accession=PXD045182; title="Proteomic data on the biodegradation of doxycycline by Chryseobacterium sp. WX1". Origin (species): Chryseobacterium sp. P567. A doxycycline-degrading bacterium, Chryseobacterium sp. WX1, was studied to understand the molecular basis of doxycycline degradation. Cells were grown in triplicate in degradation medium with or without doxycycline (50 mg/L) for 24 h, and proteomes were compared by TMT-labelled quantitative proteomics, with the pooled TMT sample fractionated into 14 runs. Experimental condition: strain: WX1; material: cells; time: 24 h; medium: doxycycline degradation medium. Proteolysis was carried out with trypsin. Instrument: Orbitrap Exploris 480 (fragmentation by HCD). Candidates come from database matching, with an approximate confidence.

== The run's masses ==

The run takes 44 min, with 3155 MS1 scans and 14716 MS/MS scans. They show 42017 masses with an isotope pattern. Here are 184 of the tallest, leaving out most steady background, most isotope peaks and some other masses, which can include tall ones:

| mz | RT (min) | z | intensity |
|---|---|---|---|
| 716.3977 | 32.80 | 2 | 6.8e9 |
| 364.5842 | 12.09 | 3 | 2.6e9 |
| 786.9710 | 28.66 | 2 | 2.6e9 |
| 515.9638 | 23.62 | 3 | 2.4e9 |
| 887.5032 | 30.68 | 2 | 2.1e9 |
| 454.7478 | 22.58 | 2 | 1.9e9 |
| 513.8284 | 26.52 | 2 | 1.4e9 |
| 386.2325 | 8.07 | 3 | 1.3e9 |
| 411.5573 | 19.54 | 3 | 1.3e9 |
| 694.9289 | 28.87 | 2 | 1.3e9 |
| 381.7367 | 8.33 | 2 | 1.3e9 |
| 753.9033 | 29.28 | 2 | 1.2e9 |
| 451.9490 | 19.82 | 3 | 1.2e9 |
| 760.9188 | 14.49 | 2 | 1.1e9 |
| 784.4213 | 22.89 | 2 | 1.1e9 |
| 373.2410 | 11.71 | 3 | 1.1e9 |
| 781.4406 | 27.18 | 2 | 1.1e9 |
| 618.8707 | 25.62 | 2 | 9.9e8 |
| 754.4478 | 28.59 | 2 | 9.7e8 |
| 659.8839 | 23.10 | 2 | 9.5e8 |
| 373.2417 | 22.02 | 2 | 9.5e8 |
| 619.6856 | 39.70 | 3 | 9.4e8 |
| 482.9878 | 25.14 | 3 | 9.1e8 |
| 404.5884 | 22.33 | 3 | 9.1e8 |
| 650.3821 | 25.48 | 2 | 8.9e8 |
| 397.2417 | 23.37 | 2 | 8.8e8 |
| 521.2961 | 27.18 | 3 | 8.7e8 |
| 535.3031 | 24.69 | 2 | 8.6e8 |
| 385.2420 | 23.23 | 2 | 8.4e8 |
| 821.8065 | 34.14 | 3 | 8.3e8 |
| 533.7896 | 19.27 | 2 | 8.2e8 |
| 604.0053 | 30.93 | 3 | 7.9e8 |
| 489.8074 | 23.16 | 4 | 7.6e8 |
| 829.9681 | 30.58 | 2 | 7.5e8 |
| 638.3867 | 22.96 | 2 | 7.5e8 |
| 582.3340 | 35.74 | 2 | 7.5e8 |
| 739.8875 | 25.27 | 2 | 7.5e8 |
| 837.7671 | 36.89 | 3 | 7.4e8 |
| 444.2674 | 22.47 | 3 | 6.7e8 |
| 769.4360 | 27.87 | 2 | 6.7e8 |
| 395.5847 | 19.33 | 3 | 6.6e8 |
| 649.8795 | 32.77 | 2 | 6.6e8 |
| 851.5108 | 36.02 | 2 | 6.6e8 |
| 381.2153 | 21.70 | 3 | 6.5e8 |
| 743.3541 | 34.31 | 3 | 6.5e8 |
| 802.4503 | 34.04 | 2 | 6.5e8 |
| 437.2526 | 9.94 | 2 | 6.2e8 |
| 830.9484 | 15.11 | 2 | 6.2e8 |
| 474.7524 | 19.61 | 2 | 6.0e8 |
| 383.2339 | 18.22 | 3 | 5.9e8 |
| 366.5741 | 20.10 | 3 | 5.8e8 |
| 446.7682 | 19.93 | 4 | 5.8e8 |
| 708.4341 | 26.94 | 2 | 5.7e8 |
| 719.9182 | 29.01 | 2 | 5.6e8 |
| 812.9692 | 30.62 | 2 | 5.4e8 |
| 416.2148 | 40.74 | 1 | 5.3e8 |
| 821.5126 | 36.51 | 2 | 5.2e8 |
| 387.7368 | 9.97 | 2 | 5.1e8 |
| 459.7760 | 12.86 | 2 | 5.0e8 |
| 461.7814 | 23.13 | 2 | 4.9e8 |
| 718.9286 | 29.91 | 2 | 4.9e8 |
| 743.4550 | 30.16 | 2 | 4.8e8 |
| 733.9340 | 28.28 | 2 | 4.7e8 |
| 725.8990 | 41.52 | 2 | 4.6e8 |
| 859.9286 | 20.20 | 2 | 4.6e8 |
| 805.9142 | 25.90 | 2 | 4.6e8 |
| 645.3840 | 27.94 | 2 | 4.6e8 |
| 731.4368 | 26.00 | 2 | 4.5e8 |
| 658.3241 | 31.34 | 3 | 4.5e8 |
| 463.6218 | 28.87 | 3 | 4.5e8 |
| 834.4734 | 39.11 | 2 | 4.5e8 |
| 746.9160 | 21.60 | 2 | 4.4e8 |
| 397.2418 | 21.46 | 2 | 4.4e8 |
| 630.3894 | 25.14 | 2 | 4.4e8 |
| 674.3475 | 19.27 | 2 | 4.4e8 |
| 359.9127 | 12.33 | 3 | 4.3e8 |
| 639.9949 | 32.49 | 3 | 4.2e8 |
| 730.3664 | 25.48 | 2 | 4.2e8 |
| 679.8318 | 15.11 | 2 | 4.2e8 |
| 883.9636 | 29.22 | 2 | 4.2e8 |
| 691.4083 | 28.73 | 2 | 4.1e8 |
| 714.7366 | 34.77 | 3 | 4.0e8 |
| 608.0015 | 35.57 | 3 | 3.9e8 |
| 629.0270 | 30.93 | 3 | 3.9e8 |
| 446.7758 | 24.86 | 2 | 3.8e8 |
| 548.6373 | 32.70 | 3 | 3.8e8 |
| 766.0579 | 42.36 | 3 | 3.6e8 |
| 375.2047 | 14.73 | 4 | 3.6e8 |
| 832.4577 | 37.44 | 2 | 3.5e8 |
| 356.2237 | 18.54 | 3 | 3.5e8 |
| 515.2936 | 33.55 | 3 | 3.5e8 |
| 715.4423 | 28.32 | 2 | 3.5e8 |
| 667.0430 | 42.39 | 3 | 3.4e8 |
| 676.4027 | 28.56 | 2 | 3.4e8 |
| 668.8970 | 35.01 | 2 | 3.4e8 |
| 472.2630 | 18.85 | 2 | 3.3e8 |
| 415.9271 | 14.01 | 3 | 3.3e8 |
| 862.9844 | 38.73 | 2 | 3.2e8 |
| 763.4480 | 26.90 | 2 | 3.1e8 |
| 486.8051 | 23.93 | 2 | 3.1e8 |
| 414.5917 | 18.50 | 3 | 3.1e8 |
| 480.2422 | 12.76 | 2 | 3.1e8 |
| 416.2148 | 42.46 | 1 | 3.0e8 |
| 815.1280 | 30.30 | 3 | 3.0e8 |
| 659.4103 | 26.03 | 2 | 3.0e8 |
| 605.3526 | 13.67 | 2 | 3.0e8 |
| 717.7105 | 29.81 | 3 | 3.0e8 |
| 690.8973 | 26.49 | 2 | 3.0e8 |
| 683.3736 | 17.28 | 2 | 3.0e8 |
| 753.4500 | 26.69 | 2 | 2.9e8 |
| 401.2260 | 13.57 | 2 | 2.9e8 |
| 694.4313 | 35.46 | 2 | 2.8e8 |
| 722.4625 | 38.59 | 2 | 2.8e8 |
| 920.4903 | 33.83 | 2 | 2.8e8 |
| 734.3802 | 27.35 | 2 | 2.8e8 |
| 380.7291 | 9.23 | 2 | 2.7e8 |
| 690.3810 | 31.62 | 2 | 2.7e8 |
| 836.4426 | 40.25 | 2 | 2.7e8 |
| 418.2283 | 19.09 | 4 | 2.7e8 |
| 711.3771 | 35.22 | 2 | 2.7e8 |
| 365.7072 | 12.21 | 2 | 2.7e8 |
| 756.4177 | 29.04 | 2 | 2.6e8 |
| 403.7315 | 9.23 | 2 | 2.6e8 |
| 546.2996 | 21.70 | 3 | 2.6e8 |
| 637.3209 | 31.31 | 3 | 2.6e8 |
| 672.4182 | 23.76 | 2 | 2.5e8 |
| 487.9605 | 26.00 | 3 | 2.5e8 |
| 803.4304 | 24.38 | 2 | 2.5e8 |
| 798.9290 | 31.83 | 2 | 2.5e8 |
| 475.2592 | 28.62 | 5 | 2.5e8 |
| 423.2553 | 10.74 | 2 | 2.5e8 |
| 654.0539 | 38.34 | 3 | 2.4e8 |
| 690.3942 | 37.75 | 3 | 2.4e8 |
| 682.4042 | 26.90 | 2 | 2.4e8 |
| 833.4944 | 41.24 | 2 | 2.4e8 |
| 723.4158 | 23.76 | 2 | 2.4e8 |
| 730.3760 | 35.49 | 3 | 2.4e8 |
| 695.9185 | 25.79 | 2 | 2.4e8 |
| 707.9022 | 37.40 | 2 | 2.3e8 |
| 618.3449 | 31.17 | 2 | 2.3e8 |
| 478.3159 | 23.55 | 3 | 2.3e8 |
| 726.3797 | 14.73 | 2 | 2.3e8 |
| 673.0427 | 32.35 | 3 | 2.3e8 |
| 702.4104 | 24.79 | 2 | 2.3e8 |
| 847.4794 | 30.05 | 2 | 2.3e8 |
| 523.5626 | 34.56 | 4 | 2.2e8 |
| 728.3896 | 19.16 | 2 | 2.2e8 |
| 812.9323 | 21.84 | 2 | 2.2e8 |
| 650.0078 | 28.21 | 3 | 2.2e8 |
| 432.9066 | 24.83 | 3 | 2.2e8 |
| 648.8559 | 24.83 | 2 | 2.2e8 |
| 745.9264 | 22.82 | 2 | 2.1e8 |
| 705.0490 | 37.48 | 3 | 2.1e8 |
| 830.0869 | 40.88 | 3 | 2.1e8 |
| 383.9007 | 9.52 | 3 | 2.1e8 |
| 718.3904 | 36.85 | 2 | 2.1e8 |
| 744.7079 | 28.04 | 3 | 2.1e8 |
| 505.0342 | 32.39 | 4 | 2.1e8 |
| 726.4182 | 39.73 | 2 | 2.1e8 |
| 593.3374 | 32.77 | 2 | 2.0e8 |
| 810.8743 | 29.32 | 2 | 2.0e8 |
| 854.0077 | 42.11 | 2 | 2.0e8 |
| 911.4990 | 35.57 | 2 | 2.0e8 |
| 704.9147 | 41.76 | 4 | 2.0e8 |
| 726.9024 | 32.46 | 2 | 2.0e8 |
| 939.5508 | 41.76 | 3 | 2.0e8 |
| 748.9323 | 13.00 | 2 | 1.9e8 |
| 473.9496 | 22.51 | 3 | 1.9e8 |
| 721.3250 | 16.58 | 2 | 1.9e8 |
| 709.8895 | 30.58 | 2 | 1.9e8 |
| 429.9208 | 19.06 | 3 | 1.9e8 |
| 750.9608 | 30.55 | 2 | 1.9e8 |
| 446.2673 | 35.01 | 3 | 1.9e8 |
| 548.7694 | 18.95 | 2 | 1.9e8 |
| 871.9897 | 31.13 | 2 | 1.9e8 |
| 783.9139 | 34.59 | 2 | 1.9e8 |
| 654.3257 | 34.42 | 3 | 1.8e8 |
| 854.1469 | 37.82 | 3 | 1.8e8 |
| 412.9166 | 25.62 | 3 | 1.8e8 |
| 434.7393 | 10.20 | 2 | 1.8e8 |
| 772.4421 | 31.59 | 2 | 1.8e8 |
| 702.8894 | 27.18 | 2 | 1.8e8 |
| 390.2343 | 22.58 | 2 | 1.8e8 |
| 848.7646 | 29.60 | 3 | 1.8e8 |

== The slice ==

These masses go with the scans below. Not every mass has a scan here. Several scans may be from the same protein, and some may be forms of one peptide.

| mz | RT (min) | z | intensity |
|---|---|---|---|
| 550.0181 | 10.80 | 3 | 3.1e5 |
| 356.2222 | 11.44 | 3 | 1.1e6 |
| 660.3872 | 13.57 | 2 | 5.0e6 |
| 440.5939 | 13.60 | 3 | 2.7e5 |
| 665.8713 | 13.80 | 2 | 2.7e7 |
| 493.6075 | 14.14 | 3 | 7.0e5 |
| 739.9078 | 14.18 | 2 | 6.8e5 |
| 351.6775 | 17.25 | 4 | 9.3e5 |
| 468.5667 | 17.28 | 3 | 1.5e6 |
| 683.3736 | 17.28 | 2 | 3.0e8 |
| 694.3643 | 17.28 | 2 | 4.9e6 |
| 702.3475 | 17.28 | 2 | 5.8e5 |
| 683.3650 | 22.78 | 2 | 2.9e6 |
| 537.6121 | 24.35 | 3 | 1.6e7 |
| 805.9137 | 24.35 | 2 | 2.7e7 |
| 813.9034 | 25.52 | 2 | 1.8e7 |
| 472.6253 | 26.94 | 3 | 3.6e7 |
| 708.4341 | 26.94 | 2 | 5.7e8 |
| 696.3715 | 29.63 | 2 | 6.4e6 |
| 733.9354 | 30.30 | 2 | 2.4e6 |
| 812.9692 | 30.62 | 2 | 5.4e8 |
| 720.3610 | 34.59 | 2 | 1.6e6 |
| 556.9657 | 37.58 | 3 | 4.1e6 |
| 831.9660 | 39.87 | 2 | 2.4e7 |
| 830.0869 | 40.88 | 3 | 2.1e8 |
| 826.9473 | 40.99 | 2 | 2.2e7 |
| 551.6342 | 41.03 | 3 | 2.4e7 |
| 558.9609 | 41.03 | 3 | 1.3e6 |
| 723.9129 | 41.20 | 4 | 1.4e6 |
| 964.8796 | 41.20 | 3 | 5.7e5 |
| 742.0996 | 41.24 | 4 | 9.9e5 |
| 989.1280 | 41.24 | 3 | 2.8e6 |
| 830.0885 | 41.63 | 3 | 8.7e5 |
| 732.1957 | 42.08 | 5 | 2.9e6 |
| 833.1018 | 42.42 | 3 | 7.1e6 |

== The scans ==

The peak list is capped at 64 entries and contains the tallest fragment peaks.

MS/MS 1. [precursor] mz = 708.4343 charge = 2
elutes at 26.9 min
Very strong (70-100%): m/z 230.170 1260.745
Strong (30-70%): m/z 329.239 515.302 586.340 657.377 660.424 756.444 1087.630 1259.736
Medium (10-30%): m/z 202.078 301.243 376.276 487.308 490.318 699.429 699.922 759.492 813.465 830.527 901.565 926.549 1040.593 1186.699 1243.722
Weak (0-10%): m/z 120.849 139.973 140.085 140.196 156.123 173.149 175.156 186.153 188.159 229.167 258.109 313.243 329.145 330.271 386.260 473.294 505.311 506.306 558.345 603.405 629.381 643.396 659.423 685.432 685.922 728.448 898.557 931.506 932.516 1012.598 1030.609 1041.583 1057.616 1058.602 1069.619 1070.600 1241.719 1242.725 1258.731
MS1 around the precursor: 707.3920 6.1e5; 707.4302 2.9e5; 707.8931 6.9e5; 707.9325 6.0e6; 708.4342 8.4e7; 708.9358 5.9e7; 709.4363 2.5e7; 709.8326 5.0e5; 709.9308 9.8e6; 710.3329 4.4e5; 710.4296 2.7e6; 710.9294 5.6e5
Best match: (+229.16)-VGEAAVGLNK(+229.16)
Confidence: 0.99
Protein: Hemin ABC transporter substrate-binding protein (EU348_08890, A0A411DLP3, Chryseobacterium indologenes)
Assignments:
- 230.170: intact tag
- 258.109: GEA internal
- 301.243: a1
- 329.145: GEAA internal
- 329.239: b1
- 376.276: y1
- 386.260: b2
- 473.294: y2-NH3
- 487.308: a3
- 490.318: y2
- 515.302: b3
- 558.345: a4
- 586.340: b4
- 603.405: y3
- 629.381: a5
- 643.396: y4-NH3
- 657.377: b5
- 660.424: y4
- 699.429: parent-H2O(2+)
- 699.922: parent-NH3(2+)
- 728.448: a6
- 756.444: b6
- 759.492: y5
- 813.465: b7
- 830.527: y6
- 898.557: a8
- 901.565: y7
- 926.549: b8
- 1012.598: y8-H2O
- 1030.609: y8
- 1040.593: b9
- 1069.619: y9-H2O
- 1070.600: y9-NH3
- 1087.630: y9

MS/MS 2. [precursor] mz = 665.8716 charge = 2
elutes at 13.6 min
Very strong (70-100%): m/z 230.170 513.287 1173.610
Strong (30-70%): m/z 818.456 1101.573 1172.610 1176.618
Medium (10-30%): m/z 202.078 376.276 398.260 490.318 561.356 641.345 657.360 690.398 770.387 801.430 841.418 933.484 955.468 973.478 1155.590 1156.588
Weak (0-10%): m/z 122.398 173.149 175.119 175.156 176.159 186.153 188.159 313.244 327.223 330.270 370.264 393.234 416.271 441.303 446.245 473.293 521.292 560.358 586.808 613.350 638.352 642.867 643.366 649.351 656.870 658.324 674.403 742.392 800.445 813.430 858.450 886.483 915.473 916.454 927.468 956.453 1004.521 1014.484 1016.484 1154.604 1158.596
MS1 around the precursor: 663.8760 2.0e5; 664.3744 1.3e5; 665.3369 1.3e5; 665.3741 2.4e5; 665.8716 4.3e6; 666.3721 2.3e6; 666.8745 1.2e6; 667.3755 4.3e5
Best match: (+229.16)-PADQEANK(+229.16)
Confidence: 0.99
Protein: Tetratricopeptide repeat protein (EU348_01945, A0A411DI06, Chryseobacterium indologenes)
Assignments:
- 230.170: intact tag
- 327.223: b1
- 370.264: a2
- 376.276: y1
- 398.260: b2
- 473.293: y2-NH3
- 490.318: y2
- 513.287: b3
- 561.356: y3
- 613.350: a4
- 641.345: b4
- 656.870: parent-H2O(2+)
- 657.360: parent-NH3(2+)
- 690.398: y4
- 742.392: a5
- 770.387: b5
- 800.445: y5-H2O
- 801.430: y5-NH3
- 813.430: a6
- 818.456: y5
- 841.418: b6
- 915.473: y6-H2O
- 916.454: y6-NH3
- 927.468: a7
- 933.484: y6
- 955.468: b7
- 1004.521: y7

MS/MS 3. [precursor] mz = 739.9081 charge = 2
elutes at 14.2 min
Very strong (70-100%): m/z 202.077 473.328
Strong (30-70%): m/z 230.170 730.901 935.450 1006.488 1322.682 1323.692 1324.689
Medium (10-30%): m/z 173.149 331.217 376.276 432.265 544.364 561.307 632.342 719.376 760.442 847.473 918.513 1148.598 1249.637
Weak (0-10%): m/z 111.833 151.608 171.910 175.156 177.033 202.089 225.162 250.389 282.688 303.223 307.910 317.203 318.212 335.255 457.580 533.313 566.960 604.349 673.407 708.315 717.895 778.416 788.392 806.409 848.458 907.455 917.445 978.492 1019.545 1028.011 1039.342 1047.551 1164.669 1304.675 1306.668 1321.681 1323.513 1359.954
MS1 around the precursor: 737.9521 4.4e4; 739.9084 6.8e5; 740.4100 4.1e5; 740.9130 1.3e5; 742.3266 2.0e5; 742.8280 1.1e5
Best match: (+229.16)-TTEASSEAPK(+229.16)
Confidence: 0.99
Protein: Hemin ABC transporter substrate-binding protein (EU348_08890, A0A411DLP3, Chryseobacterium indologenes)
Assignments:
- 230.170: intact tag
- 303.223: a1
- 331.217: b1
- 376.276: y1
- 432.265: b2
- 473.328: y2
- 533.313: a3
- 544.364: y3
- 561.307: b3
- 604.349: a4
- 632.342: b4
- 673.407: y4
- 719.376: b5
- 730.901: parent-H2O(2+)
- 760.442: y5
- 778.416: a6
- 788.392: b6-H2O
- 806.409: b6
- 847.473: y6
- 907.455: a7
- 917.445: b7-H2O
- 918.513: y7
- 935.450: b7
- 978.492: a8
- 1006.488: b8
- 1047.551: y8
- 1148.598: y9

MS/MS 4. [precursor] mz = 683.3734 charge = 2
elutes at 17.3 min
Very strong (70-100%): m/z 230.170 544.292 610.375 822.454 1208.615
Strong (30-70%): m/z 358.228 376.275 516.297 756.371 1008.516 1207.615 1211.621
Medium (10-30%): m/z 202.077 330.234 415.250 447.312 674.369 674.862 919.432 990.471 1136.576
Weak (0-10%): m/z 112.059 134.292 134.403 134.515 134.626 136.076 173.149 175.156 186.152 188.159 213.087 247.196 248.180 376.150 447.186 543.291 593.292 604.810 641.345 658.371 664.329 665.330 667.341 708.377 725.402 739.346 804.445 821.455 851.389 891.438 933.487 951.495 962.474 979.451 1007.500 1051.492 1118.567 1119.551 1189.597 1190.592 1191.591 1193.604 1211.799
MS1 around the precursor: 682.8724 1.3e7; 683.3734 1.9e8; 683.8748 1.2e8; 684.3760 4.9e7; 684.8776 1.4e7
Best match: (+229.16)-QGEPDYAK(+229.16)
Confidence: 0.99
Protein: Tetratricopeptide repeat protein (EU348_01945, A0A411DI06, Chryseobacterium indologenes)
Assignments:
- 136.076: immonium Y
- 213.087: PD internal
- 230.170: intact tag
- 330.234: a1
- 358.228: b1
- 376.150: PDY internal
- 376.275: y1
- 415.250: b2
- 447.186: PDYA internal
- 447.312: y2
- 516.297: a3
- 544.292: b3
- 610.375: y3
- 641.345: b4
- 674.369: parent-H2O(2+)
- 674.862: parent-NH3(2+)
- 708.377: y4-NH3
- 725.402: y4
- 739.346: b5-NH3
- 756.371: b5
- 804.445: y5-H2O
- 822.454: y5
- 891.438: a6
- 919.432: b6
- 933.487: y6-H2O
- 951.495: y6
- 962.474: a7
- 990.471: b7
- 1008.516: y7

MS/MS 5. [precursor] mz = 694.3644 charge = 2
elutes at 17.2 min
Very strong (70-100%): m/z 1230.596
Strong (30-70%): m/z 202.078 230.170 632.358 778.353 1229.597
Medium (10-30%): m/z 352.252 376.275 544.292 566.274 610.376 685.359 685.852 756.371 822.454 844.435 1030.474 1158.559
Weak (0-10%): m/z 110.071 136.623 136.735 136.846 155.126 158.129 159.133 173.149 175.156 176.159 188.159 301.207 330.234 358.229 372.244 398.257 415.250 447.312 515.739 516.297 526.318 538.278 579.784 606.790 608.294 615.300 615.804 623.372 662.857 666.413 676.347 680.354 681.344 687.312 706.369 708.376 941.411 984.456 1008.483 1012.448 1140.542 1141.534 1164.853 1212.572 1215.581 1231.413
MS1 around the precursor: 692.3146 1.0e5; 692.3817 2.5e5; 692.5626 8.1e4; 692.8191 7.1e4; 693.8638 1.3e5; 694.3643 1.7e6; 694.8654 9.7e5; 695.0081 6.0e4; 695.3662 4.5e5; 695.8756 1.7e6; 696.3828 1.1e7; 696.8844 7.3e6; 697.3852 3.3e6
Relative to scan 4, the neutral mass is about 21.98 Da heavier. The peaks in common include scan 4's b1, b2, b3, y1, y2 and y3. Shifted by that mass: that scan's b5 to 778.353, b6 to 941.411, b7 to 1012.448, y5 to 844.435.
Best match: (+229.16)-QGEPDYAK(+229.16) with a sodium ion in place of a proton (+21.982 Da) (unlocalised)
Confidence: 0.90
Protein: Tetratricopeptide repeat protein (EU348_01945, A0A411DI06, Chryseobacterium indologenes)
Assignments:
- 230.170: intact tag
- 330.234: a1
- 358.229: b1
- 376.275: y1
- 415.250: b2
- 447.312: y2
- 516.297: a3
- 544.292: b3
- 610.376: y3
- 685.359: parent-H2O(2+)
- 685.852: parent-NH3(2+)
- 778.353: b5
- 844.435: y5
- 941.411: b6
- 984.456: a7
- 1012.448: b7

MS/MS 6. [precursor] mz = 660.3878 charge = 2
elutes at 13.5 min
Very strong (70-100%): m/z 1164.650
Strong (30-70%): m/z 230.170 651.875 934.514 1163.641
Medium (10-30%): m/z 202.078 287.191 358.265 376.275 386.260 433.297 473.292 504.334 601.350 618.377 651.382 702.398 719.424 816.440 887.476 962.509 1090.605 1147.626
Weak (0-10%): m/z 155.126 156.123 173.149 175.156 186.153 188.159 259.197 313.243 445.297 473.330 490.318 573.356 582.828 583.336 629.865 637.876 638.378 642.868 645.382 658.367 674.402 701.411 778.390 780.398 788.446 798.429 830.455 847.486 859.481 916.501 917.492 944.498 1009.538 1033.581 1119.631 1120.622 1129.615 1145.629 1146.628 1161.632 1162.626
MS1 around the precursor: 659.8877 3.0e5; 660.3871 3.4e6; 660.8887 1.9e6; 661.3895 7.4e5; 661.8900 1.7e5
Best match: (+229.16)-GVSQTNAGK(+229.16)
Confidence: 0.99
Protein: Hemin ABC transporter substrate-binding protein (EU348_08890, A0A411DLP3, Chryseobacterium indologenes)
Assignments:
- 230.170: intact tag
- 259.197: a1
- 287.191: b1
- 358.265: a2
- 376.275: y1
- 386.260: b2
- 433.297: y2
- 445.297: a3
- 473.292: b3
- 504.334: y3
- 573.356: a4
- 583.336: b4-H2O
- 601.350: b4
- 618.377: y4
- 651.382: parent-H2O(2+)
- 651.875: parent-NH3(2+)
- 674.402: a5
- 701.411: y5-H2O
- 702.398: b5
- 719.424: y5
- 788.446: a6
- 798.429: b6-H2O
- 816.440: b6
- 830.455: y6-NH3
- 847.486: y6
- 859.481: a7
- 887.476: b7
- 916.501: y7-H2O
- 917.492: y7-NH3
- 934.514: y7
- 944.498: b8
- 1033.581: y8

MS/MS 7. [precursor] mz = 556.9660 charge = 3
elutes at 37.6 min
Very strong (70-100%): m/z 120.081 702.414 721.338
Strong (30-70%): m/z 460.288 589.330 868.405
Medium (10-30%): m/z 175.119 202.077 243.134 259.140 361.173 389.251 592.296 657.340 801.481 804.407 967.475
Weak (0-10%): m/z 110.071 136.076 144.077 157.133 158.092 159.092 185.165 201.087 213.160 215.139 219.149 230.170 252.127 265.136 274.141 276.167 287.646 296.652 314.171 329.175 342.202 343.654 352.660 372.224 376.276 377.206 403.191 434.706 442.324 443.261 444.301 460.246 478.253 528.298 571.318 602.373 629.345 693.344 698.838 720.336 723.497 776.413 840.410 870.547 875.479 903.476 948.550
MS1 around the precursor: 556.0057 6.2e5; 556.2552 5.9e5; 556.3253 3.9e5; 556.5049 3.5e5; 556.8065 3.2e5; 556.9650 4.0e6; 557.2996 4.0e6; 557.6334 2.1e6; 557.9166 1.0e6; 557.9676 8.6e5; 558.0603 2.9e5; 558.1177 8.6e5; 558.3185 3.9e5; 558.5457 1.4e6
Best match: (+229.16)-M(+15.99)TNEFVLEAITR
Confidence: 0.99
Protein: NADH-quinone oxidoreductase subunit C (nuoC, A0A1Z3W8V6, Chryseobacterium indologenes)
Assignments:
- 120.081: immonium F
- 158.092: y1-NH3
- 175.119: y1
- 185.165: VL-CO internal
- 201.087: EA internal
- 213.160: VL internal
- 215.139: IT internal
- 230.170: intact tag
- 243.134: LE internal
- 259.140: y2-NH3
- 276.167: y2
- 314.171: LEA internal
- 342.202: VLE internal
- 372.224: y3-NH3
- 377.206: b1
- 389.251: y3
- 443.261: y4-NH3
- 460.246: b2-H2O
- 460.288: y4
- 478.253: b2
- 528.298: b3-CH4SO
- 571.318: y5-H2O
- 589.330: y5
- 592.296: b3
- 657.340: b4-CH4SO
- 693.344: a4
- 702.414: y6
- 721.338: b4
- 801.481: y7
- 804.407: b5-CH4SO
- 840.410: a5
- 868.405: b5
- 903.476: b6-CH4SO
- 948.550: y8
- 967.475: b6

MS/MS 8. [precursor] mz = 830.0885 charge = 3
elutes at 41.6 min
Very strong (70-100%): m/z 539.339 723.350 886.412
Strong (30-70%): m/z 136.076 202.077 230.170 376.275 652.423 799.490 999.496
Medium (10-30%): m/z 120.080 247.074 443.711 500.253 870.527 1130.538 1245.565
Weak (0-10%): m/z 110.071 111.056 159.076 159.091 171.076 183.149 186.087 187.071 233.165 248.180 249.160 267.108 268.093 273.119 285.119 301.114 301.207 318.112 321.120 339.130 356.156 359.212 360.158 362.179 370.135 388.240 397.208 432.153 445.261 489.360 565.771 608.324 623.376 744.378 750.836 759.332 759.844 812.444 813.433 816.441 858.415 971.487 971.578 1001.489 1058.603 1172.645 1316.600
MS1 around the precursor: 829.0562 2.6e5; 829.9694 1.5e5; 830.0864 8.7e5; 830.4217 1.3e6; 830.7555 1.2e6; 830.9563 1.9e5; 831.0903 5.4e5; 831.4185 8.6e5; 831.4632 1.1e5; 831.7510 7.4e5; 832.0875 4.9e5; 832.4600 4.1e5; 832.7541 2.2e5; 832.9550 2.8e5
Best match: unknown

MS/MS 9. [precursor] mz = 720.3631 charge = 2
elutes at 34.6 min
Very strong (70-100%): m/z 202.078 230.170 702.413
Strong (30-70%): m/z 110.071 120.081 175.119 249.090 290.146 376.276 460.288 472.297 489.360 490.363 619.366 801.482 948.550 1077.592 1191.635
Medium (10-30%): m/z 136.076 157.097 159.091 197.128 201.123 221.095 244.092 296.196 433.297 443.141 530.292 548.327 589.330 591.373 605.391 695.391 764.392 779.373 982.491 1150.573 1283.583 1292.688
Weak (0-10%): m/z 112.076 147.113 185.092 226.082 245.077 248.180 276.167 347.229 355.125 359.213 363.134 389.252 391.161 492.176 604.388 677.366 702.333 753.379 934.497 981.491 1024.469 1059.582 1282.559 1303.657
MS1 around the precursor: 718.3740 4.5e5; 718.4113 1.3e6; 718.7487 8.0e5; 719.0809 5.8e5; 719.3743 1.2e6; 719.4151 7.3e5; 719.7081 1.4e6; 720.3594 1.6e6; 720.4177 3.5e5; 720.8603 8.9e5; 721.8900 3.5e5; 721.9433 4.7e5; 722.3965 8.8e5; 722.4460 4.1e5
Compared with scan 7, the neutral mass is about 229.16 Da lighter. Shared peaks include scan 7's y1, y2, y3, y4, y5, y6, y7 and y8. Shifted by that mass: scan 7's b2 to 249.090, b3 to 363.134, b4 to 492.176.
Best match: M(+15.99)TNEFVLEAITR
Confidence: 0.99
Protein: NADH-quinone oxidoreductase subunit C (nuoC, A0A1Z3W8V6, Chryseobacterium indologenes)
Assignments:
- 120.081: immonium F
- 175.119: y1
- 185.092: b2-CH4SO
- 221.095: a2
- 249.090: b2
- 276.167: y2
- 363.134: b3
- 389.252: y3
- 391.161: NEF internal
- 460.288: y4
- 492.176: b4
- 530.292: y9-H2O(2+)
- 589.330: y5
- 702.413: y6
- 801.482: y7
- 948.550: y8
- 1059.582: y9-H2O
- 1077.592: y9
- 1191.635: y10
- 1292.688: y11

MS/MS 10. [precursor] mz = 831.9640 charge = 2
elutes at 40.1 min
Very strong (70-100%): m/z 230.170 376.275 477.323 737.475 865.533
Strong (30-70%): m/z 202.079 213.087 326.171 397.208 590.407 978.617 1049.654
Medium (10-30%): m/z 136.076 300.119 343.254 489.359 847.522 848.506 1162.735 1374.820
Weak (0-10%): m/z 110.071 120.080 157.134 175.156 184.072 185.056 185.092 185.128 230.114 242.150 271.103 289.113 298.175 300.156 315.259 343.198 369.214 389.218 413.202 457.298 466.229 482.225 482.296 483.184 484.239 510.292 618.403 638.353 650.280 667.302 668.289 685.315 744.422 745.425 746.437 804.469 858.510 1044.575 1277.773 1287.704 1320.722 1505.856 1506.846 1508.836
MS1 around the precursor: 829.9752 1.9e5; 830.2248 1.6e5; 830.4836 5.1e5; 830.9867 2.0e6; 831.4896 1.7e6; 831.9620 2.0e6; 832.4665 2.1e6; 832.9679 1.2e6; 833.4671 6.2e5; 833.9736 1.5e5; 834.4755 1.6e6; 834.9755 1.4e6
Best match: NSSPDLAIQFLTK(+229.16)
Confidence: 0.99
Protein: Tetratricopeptide repeat protein (EU348_01945, A0A411DI06, Chryseobacterium indologenes)
Assignments:
- 120.080: immonium F
- 157.134: LA-CO internal
- 184.072: b2-H2O
- 185.056: b2-NH3
- 185.092: SP internal
- 185.128: LA internal
- 202.079: b2
- 213.087: PD internal
- 230.170: intact tag
- 242.150: IQ internal
- 271.103: b3-H2O
- 289.113: b3
- 300.119: SPD internal
- 300.156: DLA internal
- 326.171: PDL internal
- 376.275: y1
- 389.218: IQF internal
- 397.208: PDLA internal
- 413.202: SPDL internal
- 477.323: y2
- 483.184: b5-H2O
- 510.292: PDLAI internal
- 590.407: y3
- 638.353: PDLAIQ internal
- 667.302: b7-H2O
- 668.289: b7-NH3
- 685.315: b7
- 737.475: y4
- 847.522: y5-H2O
- 848.506: y5-NH3
- 865.533: y5
- 978.617: y6
- 1049.654: y7
- 1162.735: y8
- 1277.773: y9
- 1374.820: y10

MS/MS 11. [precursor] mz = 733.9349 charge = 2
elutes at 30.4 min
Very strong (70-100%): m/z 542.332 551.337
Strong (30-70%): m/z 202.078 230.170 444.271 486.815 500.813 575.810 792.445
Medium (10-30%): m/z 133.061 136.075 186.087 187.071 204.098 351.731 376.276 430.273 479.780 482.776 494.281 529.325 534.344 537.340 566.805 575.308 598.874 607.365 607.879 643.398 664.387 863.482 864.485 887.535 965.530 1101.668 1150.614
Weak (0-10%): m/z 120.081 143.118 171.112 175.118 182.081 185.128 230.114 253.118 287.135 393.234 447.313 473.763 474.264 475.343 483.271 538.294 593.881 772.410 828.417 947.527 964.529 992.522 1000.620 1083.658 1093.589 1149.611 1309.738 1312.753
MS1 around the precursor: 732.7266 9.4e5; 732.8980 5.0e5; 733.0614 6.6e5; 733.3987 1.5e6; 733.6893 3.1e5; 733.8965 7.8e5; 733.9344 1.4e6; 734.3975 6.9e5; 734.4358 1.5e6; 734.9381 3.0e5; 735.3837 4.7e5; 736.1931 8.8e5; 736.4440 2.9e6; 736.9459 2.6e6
Best match: (+229.16)-LATAYQDVK(+229.16)
Confidence: 0.50
Protein: Tetratricopeptide repeat protein (EU348_01945, A0A411DI06, Chryseobacterium indologenes), if the peptide is right
Assignments:
- 136.075: immonium Y
- 230.170: intact tag
- 376.276: y1
- 475.343: y2
- 863.482: y5-H2O
- 964.529: a7
- 992.522: b7

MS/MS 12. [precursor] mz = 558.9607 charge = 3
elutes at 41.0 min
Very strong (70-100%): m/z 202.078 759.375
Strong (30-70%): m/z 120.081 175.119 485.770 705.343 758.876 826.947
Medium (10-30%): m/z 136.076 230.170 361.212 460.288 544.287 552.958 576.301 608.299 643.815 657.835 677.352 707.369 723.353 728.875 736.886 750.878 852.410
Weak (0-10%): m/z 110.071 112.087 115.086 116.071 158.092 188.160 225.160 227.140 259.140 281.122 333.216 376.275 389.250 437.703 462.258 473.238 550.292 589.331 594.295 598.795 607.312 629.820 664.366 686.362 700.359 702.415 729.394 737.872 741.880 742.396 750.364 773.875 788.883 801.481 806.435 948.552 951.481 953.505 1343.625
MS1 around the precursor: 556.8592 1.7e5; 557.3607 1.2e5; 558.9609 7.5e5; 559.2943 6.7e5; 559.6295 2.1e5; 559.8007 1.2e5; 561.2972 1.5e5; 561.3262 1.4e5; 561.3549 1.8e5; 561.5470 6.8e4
Against scan 7, this peptide measures about 5.98 Da heavier. Recurring here: that scan's y1, y3 and y4.
Best match: (+229.16)-MTNEFVLEAITR with a sodium ion in place of a proton (+21.982 Da); the site is not settled
Confidence: 0.90
Protein: NADH-quinone oxidoreductase subunit C (nuoC, A0A1Z3W8V6, Chryseobacterium indologenes)
Assignments:
- 112.087: immonium R-NH3
- 120.081: immonium F
- 158.092: y1-NH3
- 175.119: y1
- 230.170: intact tag
- 259.140: y2-NH3
- 333.216: a1
- 361.212: b1
- 389.250: y3
- 460.288: y4
- 462.258: b2
- 485.770: y8(2+)
- 550.292: y9(2+)
- 552.958: parent-H2O(3+)
- 576.301: b3
- 598.795: y10-NH3(2+)
- 607.312: y10(2+)
- 657.835: y11(2+)
- 677.352: a4
- 705.343: b4
- 707.369: y6-NH3
- 806.435: y7-NH3
- 852.410: b5
- 951.481: b6
- 953.505: y8-NH3

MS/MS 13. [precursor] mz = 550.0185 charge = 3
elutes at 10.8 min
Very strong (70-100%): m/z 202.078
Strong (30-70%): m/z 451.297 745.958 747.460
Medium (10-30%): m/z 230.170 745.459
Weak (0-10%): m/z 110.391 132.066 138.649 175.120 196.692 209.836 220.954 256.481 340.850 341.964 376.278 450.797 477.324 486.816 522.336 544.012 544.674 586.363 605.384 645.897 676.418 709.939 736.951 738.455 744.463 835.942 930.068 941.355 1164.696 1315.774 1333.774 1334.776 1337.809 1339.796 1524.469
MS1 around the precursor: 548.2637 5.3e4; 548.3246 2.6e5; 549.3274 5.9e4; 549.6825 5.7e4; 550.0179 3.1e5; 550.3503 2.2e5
Best match: (+229.16)-KK(+229.16)ADAAQTK(+229.16)
Confidence: 0.75
Alternative assignments: K(+229.16)K(+229.16)ADAAQTK(+229.16) (0.10)
Same sequence; the site is what is uncertain.
Protein: OmpH family outer membrane protein (EU348_12730, A0A411DNX3, Chryseobacterium indologenes)
Assignments (top candidate):
- 230.170: intact tag
- 376.278: y1
- 451.297: b4(2+)
- 477.324: y2
- 486.816: b5(2+)
- 522.336: b6(2+)
- 544.012: parent-H2O(3+)
- 586.363: b7(2+)
- 605.384: y3
- 645.897: y8(2+)
- 676.418: y4
- 747.460: y5

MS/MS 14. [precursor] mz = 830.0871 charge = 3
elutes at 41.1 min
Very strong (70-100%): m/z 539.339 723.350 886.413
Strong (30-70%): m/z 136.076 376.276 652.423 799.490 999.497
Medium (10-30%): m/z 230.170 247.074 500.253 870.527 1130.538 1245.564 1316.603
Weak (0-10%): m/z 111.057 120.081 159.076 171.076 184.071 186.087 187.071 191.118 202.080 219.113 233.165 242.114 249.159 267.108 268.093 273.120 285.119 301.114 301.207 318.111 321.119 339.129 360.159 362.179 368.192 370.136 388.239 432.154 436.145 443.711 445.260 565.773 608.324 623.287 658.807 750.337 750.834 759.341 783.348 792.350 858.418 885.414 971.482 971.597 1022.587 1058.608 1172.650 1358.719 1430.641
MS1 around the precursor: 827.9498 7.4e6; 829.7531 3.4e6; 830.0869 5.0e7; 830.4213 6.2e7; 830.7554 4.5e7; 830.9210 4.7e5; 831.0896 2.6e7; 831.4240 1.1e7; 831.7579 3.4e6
Best match: none found

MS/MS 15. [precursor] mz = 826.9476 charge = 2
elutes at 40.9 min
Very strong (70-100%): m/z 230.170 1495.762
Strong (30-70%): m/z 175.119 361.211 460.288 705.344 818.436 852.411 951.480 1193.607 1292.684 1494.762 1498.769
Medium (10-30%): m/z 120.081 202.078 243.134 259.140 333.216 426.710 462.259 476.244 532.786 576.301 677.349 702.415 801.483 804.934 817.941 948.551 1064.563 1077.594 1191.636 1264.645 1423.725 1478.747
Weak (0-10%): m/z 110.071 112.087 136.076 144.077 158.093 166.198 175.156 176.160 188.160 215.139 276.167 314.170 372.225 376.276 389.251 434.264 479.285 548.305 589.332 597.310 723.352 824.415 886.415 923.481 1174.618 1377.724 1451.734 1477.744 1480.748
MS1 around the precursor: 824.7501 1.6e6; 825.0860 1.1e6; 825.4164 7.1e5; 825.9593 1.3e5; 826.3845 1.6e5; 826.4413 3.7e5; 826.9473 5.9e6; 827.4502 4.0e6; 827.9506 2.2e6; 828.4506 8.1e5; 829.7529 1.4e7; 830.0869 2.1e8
Against scan 7, the neutral mass is about 16.00 Da lighter. Recurring here: that scan's y1, y2, y3, y4, y5, y6, y7 and y8. Shifted by that mass: scan 7's b1 to 361.211, b2 to 462.259, b3 to 576.301, b4 to 705.344, b5 to 852.411.
Best match: (+229.16)-MTNEFVLEAITR
Confidence: 0.99
Protein: NADH-quinone oxidoreductase subunit C (nuoC, A0A1Z3W8V6, Chryseobacterium indologenes)
Assignments:
- 112.087: immonium R-NH3
- 120.081: immonium F
- 158.093: y1-NH3
- 175.119: y1
- 215.139: IT internal
- 230.170: intact tag
- 243.134: LE internal
- 259.140: y2-NH3
- 276.167: y2
- 314.170: LEA internal
- 333.216: a1
- 361.211: b1
- 372.225: y3-NH3
- 389.251: y3
- 434.264: a2
- 460.288: y4
- 462.259: b2
- 548.305: a3
- 576.301: b3
- 589.332: y5
- 677.349: a4
- 702.415: y6
- 705.344: b4
- 801.483: y7
- 817.941: parent-H2O(2+)
- 818.436: parent-NH3(2+)
- 824.415: a5
- 852.411: b5
- 923.481: a6
- 948.551: y8
- 951.480: b6
- 1064.563: b7
- 1077.594: y9
- 1174.618: y10-NH3
- 1191.636: y10
- 1193.607: b8
- 1264.645: b9
- 1292.684: y11
- 1377.724: b10

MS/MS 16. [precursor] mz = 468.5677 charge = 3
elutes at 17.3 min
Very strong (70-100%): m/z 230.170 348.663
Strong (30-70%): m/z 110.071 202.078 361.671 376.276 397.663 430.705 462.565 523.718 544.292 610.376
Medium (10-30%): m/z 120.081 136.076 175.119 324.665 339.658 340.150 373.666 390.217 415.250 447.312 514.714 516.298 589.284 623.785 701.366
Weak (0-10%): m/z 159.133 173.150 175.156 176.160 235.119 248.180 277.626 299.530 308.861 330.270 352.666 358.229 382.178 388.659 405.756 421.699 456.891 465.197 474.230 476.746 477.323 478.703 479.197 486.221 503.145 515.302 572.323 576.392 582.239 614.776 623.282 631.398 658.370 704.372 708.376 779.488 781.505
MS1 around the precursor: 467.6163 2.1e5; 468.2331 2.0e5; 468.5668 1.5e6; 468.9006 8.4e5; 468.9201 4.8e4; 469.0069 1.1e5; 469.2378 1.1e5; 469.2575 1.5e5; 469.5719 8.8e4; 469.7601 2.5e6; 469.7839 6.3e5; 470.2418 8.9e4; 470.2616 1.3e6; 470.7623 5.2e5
Compared with scan 4, this peptide measures about 37.95 Da heavier. Recurring here: that scan's b1, b2, b3, y1, y2 and y3.
Best match: (+229.16)-QGEPDYAK(+229.16) with a calcium ion in place of two protons (+37.947 Da) (unlocalised)
Confidence: 0.90
Protein: Tetratricopeptide repeat protein (EU348_01945, A0A411DI06, Chryseobacterium indologenes)
Assignments:
- 136.076: immonium Y
- 230.170: intact tag
- 358.229: b1
- 373.666: y4-NH3(2+)
- 376.276: y1
- 382.178: y4(2+)
- 415.250: b2
- 421.699: y5-H2O(2+)
- 430.705: y5(2+)
- 447.312: y2
- 462.565: parent-H2O(3+)
- 486.221: y6-H2O(2+)
- 516.298: a3
- 544.292: b3
- 610.376: y3

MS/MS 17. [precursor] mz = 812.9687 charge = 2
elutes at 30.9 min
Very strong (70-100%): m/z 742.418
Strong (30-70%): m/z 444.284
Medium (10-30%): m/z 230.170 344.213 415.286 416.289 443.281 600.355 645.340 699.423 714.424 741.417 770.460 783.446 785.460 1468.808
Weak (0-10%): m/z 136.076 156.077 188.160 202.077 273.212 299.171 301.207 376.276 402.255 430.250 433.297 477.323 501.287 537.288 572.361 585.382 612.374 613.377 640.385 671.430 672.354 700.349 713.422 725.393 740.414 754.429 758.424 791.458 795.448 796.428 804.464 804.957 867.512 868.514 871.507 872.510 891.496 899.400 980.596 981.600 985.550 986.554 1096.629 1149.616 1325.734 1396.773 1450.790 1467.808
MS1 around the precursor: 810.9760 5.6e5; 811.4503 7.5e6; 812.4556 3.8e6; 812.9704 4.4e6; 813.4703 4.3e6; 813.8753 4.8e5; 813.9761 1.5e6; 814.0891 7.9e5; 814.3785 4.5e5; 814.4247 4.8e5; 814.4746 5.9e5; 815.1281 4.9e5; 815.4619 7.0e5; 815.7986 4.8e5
Best match: (+229.16)-ATQDLINYTK(+229.16)
Confidence: 0.90
Protein: Tetratricopeptide repeat protein (EU348_01945, A0A411DI06, Chryseobacterium indologenes)
Assignments:
- 136.076: immonium Y
- 230.170: intact tag
- 273.212: a1
- 301.207: b1
- 376.276: y1
- 402.255: b2
- 477.323: y2
- 640.385: y3
- 645.340: b4
- 740.414: b5-H2O
- 754.429: y4
- 758.424: b5
- 867.512: y5
- 871.507: b6
- 872.510: b6 M+1
- 980.596: y6
- 985.550: b7

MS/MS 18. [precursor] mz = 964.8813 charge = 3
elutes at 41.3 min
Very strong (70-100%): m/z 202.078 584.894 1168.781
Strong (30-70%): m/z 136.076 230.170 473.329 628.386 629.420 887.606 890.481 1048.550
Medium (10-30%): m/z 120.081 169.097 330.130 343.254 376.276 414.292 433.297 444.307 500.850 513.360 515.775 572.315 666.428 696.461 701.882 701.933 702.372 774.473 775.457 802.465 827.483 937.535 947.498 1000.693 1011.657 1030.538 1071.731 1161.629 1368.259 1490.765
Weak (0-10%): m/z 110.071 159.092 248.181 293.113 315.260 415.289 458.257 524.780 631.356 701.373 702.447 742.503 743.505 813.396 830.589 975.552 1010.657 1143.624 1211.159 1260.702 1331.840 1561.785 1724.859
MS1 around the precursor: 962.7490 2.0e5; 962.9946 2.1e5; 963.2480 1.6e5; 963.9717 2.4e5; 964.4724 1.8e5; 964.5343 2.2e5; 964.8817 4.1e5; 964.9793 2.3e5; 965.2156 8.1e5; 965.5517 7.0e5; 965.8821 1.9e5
Best match: (+229.16)-IAVDFDGTIVDDAYPAIGK(+229.16)PK(+229.16)
Confidence: 0.99
Protein: Hydrolase (EU348_21480, A0A411DTB7, Chryseobacterium indologenes)
Assignments:
- 120.081: immonium F
- 136.076: immonium Y
- 169.097: PA internal
- 230.170: intact tag
- 315.260: a1
- 330.130: VDD internal
- 343.254: b1
- 376.276: y1
- 414.292: b2
- 415.289: GK(+229.16) internal
- 444.307: y4(2+)
- 473.329: y2
- 500.850: y5(2+)
- 513.360: b3
- 584.894: y7(2+)
- 628.386: b4
- 666.428: y8(2+)
- 696.461: PAIGK(+229.16) internal
- 775.457: b5
- 830.589: y3
- 887.606: y4
- 890.481: b6
- 947.498: b7
- 1000.693: y5
- 1030.538: b8-H2O
- 1048.550: b8
- 1071.731: y6
- 1143.624: b9-H2O
- 1161.629: b9
- 1168.781: y7
- 1260.702: b10
- 1331.840: y8
- 1490.765: b12
- 1561.785: b13
- 1724.859: b14

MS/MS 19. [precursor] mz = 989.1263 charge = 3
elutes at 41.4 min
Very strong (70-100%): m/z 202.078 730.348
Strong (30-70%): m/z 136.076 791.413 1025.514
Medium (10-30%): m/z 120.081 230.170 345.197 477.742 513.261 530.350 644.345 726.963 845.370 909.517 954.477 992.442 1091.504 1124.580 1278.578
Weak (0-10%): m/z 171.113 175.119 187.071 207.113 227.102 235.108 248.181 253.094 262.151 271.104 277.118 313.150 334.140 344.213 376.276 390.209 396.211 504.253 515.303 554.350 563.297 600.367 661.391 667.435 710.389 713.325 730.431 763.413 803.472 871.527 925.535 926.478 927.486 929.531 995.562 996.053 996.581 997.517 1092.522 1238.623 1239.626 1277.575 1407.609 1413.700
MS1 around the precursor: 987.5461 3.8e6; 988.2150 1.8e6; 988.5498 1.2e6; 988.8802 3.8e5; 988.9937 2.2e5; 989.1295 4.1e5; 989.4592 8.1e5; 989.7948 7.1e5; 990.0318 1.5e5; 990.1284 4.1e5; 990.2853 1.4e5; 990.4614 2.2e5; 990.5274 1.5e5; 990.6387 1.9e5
Best match: (+229.16)-N(+0.98)GIEFYAVNSSFEGEVFDPENQSR
Confidence: 0.95
Protein: Hydrolase (EU348_21480, A0A411DTB7, Chryseobacterium indologenes)
Assignments:
- 120.081: immonium F
- 136.076: immonium Y
- 171.113: GI internal
- 175.119: y1
- 187.071: EG internal
- 207.113: YA-CO internal
- 227.102: PE internal
- 230.170: intact tag
- 235.108: YA internal
- 262.151: y2
- 277.118: EF internal
- 334.140: FEG internal
- 345.197: b1
- 390.209: y3
- 504.253: y4
- 515.303: b3
- 644.345: b4
- 713.325: y6-NH3
- 730.348: y6
- 791.413: b5
- 845.370: y7
- 926.478: a6
- 927.486: a6 M+1
- 954.477: b6
- 992.442: y8
- 997.517: a7
- 1025.514: b7
- 1091.504: y9
- 1124.580: b8
- 1238.623: b9
- 1239.626: b9 M+1
- 1277.575: y11
- 1278.578: y11 M+1

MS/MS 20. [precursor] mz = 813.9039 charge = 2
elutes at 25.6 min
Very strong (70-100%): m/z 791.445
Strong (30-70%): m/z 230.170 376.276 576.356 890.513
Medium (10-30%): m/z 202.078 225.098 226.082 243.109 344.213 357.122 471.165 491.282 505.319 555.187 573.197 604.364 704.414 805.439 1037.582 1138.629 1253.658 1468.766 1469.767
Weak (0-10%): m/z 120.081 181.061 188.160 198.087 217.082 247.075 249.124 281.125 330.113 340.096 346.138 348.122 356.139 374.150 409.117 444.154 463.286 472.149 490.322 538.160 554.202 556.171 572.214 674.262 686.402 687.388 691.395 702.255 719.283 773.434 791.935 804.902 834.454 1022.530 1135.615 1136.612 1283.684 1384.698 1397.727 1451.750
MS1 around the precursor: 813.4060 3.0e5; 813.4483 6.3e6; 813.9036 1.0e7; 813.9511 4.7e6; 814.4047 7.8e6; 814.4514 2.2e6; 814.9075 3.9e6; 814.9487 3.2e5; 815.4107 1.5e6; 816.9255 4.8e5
Best match: QNMDTFVSQAEK(+229.16)
Confidence: 0.99
Protein: a variant or close relative of Tetratricopeptide repeat protein (EU348_01945, A0A411DI06, Chryseobacterium indologenes)
Assignments:
- 120.081: immonium F
- 217.082: DT internal
- 225.098: b2-H2O
- 226.082: b2-NH3
- 230.170: intact tag
- 243.109: b2
- 247.075: MD internal
- 249.124: TF internal
- 330.113: MDT-H2O internal
- 348.122: MDT internal
- 356.139: b3-H2O
- 357.122: b3-NH3
- 374.150: b3
- 376.276: y1
- 471.165: b4-H2O
- 472.149: b4-NH3
- 505.319: y2
- 572.214: b5-H2O
- 573.197: b5-NH3
- 576.356: y3
- 686.402: y4-H2O
- 687.388: y4-NH3
- 704.414: y4
- 719.283: b6-H2O
- 773.434: y5-H2O
- 791.445: y5
- 804.902: parent-H2O(2+)
- 890.513: y6
- 1037.582: y7
- 1138.629: y8
- 1253.658: y9
- 1384.698: y10

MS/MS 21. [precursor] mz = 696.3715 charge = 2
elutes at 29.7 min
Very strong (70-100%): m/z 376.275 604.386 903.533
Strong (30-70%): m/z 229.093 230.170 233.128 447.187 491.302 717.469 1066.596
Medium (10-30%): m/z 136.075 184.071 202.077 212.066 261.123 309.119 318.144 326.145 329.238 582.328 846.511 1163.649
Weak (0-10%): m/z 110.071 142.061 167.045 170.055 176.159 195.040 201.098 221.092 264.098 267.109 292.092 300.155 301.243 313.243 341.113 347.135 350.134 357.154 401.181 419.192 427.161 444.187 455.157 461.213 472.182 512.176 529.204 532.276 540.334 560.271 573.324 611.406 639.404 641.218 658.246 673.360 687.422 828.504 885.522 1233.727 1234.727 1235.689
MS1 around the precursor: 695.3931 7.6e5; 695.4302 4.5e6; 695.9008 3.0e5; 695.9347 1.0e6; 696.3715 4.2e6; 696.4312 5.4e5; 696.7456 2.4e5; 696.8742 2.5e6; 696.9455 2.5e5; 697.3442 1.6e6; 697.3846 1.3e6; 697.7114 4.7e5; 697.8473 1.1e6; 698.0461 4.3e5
Best match: NNPYGEILDK(+229.16)
Confidence: 0.99
Protein: Lysophospholipid acyltransferase family protein (EG352_09360, A0A1Z3W3I6, Chryseobacterium indologenes)
Assignments:
- 136.075: immonium Y
- 201.098: a2
- 212.066: b2-NH3
- 221.092: YG internal
- 229.093: b2
- 230.170: intact tag
- 233.128: PY-CO internal
- 261.123: PY internal
- 300.155: GEI internal
- 309.119: b3-NH3
- 318.144: PYG internal
- 326.145: b3
- 350.134: YGE internal
- 376.275: y1
- 447.187: PYGE internal
- 472.182: b4-NH3
- 491.302: y2
- 529.204: b5-NH3
- 560.271: PYGEI internal
- 573.324: y8-H2O(2+)
- 582.328: y8(2+)
- 604.386: y3
- 658.246: b6-NH3
- 717.469: y4
- 828.504: y5-H2O
- 846.511: y5
- 885.522: y6-H2O
- 903.533: y6
- 1066.596: y7
- 1163.649: y8

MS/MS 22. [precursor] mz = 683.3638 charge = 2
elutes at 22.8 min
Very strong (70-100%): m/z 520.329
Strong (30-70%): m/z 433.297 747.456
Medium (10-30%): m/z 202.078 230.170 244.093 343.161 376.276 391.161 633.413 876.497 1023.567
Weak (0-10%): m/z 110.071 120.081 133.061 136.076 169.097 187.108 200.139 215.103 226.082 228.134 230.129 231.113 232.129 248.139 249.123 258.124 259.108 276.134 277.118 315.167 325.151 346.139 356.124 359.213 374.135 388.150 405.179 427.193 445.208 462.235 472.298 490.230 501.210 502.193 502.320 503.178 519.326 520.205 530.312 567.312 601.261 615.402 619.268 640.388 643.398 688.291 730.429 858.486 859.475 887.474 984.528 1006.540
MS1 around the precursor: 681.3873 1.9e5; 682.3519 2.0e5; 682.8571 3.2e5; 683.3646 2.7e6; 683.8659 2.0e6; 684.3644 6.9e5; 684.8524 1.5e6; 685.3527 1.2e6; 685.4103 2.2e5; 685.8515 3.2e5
Best match: VDQFENISGK(+229.16)
Confidence: 0.99
Protein: Cadmium-translocating P-type ATPase (cadA, A0A411DTI4, Chryseobacterium indologenes)
Assignments:
- 120.081: immonium F
- 187.108: a2
- 200.139: NI-CO internal
- 215.103: b2
- 228.134: NI internal
- 230.170: intact tag
- 244.093: DQ internal
- 248.139: QF-CO internal
- 249.123: FE-CO internal
- 259.108: FE-H2O internal
- 276.134: QF internal
- 277.118: FE internal
- 315.167: a3
- 325.151: b3-H2O
- 343.161: b3
- 376.276: y1
- 391.161: DQF internal
- 405.179: QFE internal
- 433.297: y2
- 462.235: a4
- 490.230: b4
- 502.320: y3-H2O
- 520.205: DQFE internal
- 520.329: y3
- 567.312: y8-H2O(2+)
- 601.261: b5-H2O
- 615.402: y4-H2O
- 619.268: b5
- 633.413: y4
- 730.429: y5-NH3
- 747.456: y5
- 858.486: y6-H2O
- 859.475: y6-NH3
- 876.497: y6
- 1006.540: y7-NH3
- 1023.567: y7

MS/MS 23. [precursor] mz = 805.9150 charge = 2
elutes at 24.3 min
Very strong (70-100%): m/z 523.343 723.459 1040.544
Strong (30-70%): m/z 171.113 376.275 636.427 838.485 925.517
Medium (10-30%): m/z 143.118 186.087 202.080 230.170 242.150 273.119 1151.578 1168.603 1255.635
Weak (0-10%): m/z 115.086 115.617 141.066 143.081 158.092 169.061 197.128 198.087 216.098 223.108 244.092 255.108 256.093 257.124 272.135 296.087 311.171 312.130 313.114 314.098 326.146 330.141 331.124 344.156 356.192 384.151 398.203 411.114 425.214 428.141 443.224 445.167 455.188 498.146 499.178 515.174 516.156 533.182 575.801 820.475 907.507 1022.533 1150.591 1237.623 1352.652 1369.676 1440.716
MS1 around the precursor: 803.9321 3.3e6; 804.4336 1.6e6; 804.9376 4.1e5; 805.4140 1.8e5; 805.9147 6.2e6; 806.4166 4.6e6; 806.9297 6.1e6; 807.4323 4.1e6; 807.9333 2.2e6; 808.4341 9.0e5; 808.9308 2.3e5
Best match: VAANSQDSDSLFK(+229.16)
Confidence: 0.99
Protein: Tetratricopeptide repeat protein (EU348_01945, A0A411DI06, Chryseobacterium indologenes)
Assignments:
- 115.086: AA-CO internal
- 143.081: AA internal
- 143.118: a2
- 158.092: AN-CO internal
- 171.113: b2
- 186.087: AN internal
- 198.087: SQ-H2O internal
- 202.080: NS internal
- 216.098: SQ internal
- 230.170: intact tag
- 242.150: b3
- 244.092: QD internal
- 255.108: ANS-H2O internal
- 257.124: AAN internal
- 273.119: ANS internal
- 312.130: NSQ-H2O internal
- 313.114: SQD-H2O internal
- 330.141: NSQ internal
- 331.124: SQD internal
- 344.156: AANS internal
- 356.192: b4
- 376.275: y1
- 425.214: b5-H2O
- 443.224: b5
- 445.167: NSQD internal
- 523.343: y2
- 575.801: y8-H2O(2+)
- 636.427: y3
- 723.459: y4
- 820.475: y5-H2O
- 838.485: y5
- 907.507: y6-H2O
- 925.517: y6
- 1022.533: y7-H2O
- 1040.544: y7
- 1150.591: y8-H2O
- 1151.578: y8-NH3
- 1168.603: y8
- 1237.623: y9-H2O
- 1255.635: y9
- 1352.652: y10-NH3
- 1369.676: y10
- 1440.716: y11

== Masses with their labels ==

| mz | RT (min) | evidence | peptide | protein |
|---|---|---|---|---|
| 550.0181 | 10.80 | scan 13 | (+229.16)-KK(+229.16)ADAAQTK(+229.16) (site uncertain) | OmpH family outer membrane protein (A0A411DNX3) |
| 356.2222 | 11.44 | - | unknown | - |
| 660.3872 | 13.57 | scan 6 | (+229.16)-GVSQTNAGK(+229.16) | Hemin ABC transporter substrate-binding protein (A0A411DLP3) |
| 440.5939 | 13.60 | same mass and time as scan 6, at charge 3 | (+229.16)-GVSQTNAGK(+229.16) | Hemin ABC transporter substrate-binding protein (A0A411DLP3) |
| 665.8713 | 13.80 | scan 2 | (+229.16)-PADQEANK(+229.16) | Tetratricopeptide repeat protein (A0A411DI06) |
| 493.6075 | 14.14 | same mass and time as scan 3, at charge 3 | (+229.16)-TTEASSEAPK(+229.16) | Hemin ABC transporter substrate-binding protein (A0A411DLP3) |
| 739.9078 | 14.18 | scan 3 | (+229.16)-TTEASSEAPK(+229.16) | Hemin ABC transporter substrate-binding protein (A0A411DLP3) |
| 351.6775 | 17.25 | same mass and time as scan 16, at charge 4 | (+229.16)-QGEPDYAK(+229.16) plus a calcium ion in place of two protons (+37.947 Da), site not determined | Tetratricopeptide repeat protein (A0A411DI06) |
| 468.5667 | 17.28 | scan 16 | (+229.16)-QGEPDYAK(+229.16) + a calcium ion in place of two protons (+37.947 Da) (site open) | Tetratricopeptide repeat protein (A0A411DI06) |
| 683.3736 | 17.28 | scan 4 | (+229.16)-QGEPDYAK(+229.16) | Tetratricopeptide repeat protein (A0A411DI06) |
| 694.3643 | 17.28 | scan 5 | (+229.16)-QGEPDYAK(+229.16) and a sodium ion in place of a proton (+21.982 Da), position not fixed by the fragments | Tetratricopeptide repeat protein (A0A411DI06) |
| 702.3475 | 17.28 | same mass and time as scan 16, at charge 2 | (+229.16)-QGEPDYAK(+229.16) with a calcium ion in place of two protons (+37.947 Da) (unlocalised) | Tetratricopeptide repeat protein (A0A411DI06) |
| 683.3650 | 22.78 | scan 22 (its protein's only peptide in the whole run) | VDQFENISGK(+229.16) | cadA (rests on one peptide) |
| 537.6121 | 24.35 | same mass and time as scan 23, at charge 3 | VAANSQDSDSLFK(+229.16) | Tetratricopeptide repeat protein (A0A411DI06) |
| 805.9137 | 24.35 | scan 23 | VAANSQDSDSLFK(+229.16) | Tetratricopeptide repeat protein (A0A411DI06) |
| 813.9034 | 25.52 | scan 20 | QNMDTFVSQAEK(+229.16) | a variant or close relative of Tetratricopeptide repeat protein (A0A411DI06) |
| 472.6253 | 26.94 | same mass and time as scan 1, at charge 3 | (+229.16)-VGEAAVGLNK(+229.16) | Hemin ABC transporter substrate-binding protein (A0A411DLP3) |
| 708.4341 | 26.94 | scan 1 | (+229.16)-VGEAAVGLNK(+229.16) | Hemin ABC transporter substrate-binding protein (A0A411DLP3) |
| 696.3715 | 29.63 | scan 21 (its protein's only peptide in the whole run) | NNPYGEILDK(+229.16) | Lysophospholipid acyltransferase family protein (A0A1Z3W3I6) (rests on one peptide) |
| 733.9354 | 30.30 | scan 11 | (+229.16)-LATAYQDVK(+229.16) (only a guess) | Tetratricopeptide repeat protein (A0A411DI06), if the peptide is right |
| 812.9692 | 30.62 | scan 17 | (+229.16)-ATQDLINYTK(+229.16) | Tetratricopeptide repeat protein (A0A411DI06) |
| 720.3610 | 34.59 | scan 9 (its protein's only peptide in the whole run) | M(+15.99)TNEFVLEAITR | nuoC (rests on one peptide) |
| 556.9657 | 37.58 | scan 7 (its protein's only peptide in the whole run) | (+229.16)-M(+15.99)TNEFVLEAITR | nuoC (rests on one peptide) |
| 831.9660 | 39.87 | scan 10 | NSSPDLAIQFLTK(+229.16) | Tetratricopeptide repeat protein (A0A411DI06) |
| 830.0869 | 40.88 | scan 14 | unknown | - |
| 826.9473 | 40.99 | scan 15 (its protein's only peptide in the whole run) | (+229.16)-MTNEFVLEAITR | nuoC (rests on one peptide) |
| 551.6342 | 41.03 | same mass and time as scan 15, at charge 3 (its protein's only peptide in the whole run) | (+229.16)-MTNEFVLEAITR | nuoC (rests on one peptide) |
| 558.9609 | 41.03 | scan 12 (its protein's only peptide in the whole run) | (+229.16)-MTNEFVLEAITR + a sodium ion in place of a proton (+21.982 Da) (site open) | nuoC (rests on one peptide) |
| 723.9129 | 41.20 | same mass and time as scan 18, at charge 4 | (+229.16)-IAVDFDGTIVDDAYPAIGK(+229.16)PK(+229.16) | Hydrolase (A0A411DTB7) |
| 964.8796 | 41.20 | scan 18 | (+229.16)-IAVDFDGTIVDDAYPAIGK(+229.16)PK(+229.16) | Hydrolase (A0A411DTB7) |
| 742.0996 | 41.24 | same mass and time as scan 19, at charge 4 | (+229.16)-N(+0.98)GIEFYAVNSSFEGEVFDPENQSR | Hydrolase (A0A411DTB7) |
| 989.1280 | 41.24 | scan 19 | (+229.16)-N(+0.98)GIEFYAVNSSFEGEVFDPENQSR | Hydrolase (A0A411DTB7) |
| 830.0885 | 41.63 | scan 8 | unknown | - |
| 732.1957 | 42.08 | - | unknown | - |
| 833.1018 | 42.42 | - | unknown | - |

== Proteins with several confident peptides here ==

- Scans 1, 3 and 6: 3 peptides of Hemin ABC transporter substrate-binding protein (EU348_08890, A0A411DLP3, Chryseobacterium indologenes). These scans cover residues 28-37, 249-257 and 276-285 of its 292 residues.
- Scans 2, 4, 5, 10, 16, 17, 20 and 23: 6 peptides of Tetratricopeptide repeat protein (EU348_01945, A0A411DI06, Chryseobacterium indologenes) or of its close relatives. Scan 11 may belong here too.
- Scans 18 and 19: 2 peptides of Hydrolase (EU348_21480, A0A411DTB7, Chryseobacterium indologenes). These scans cover residues 7-27 and 65-88 of its 143 residues.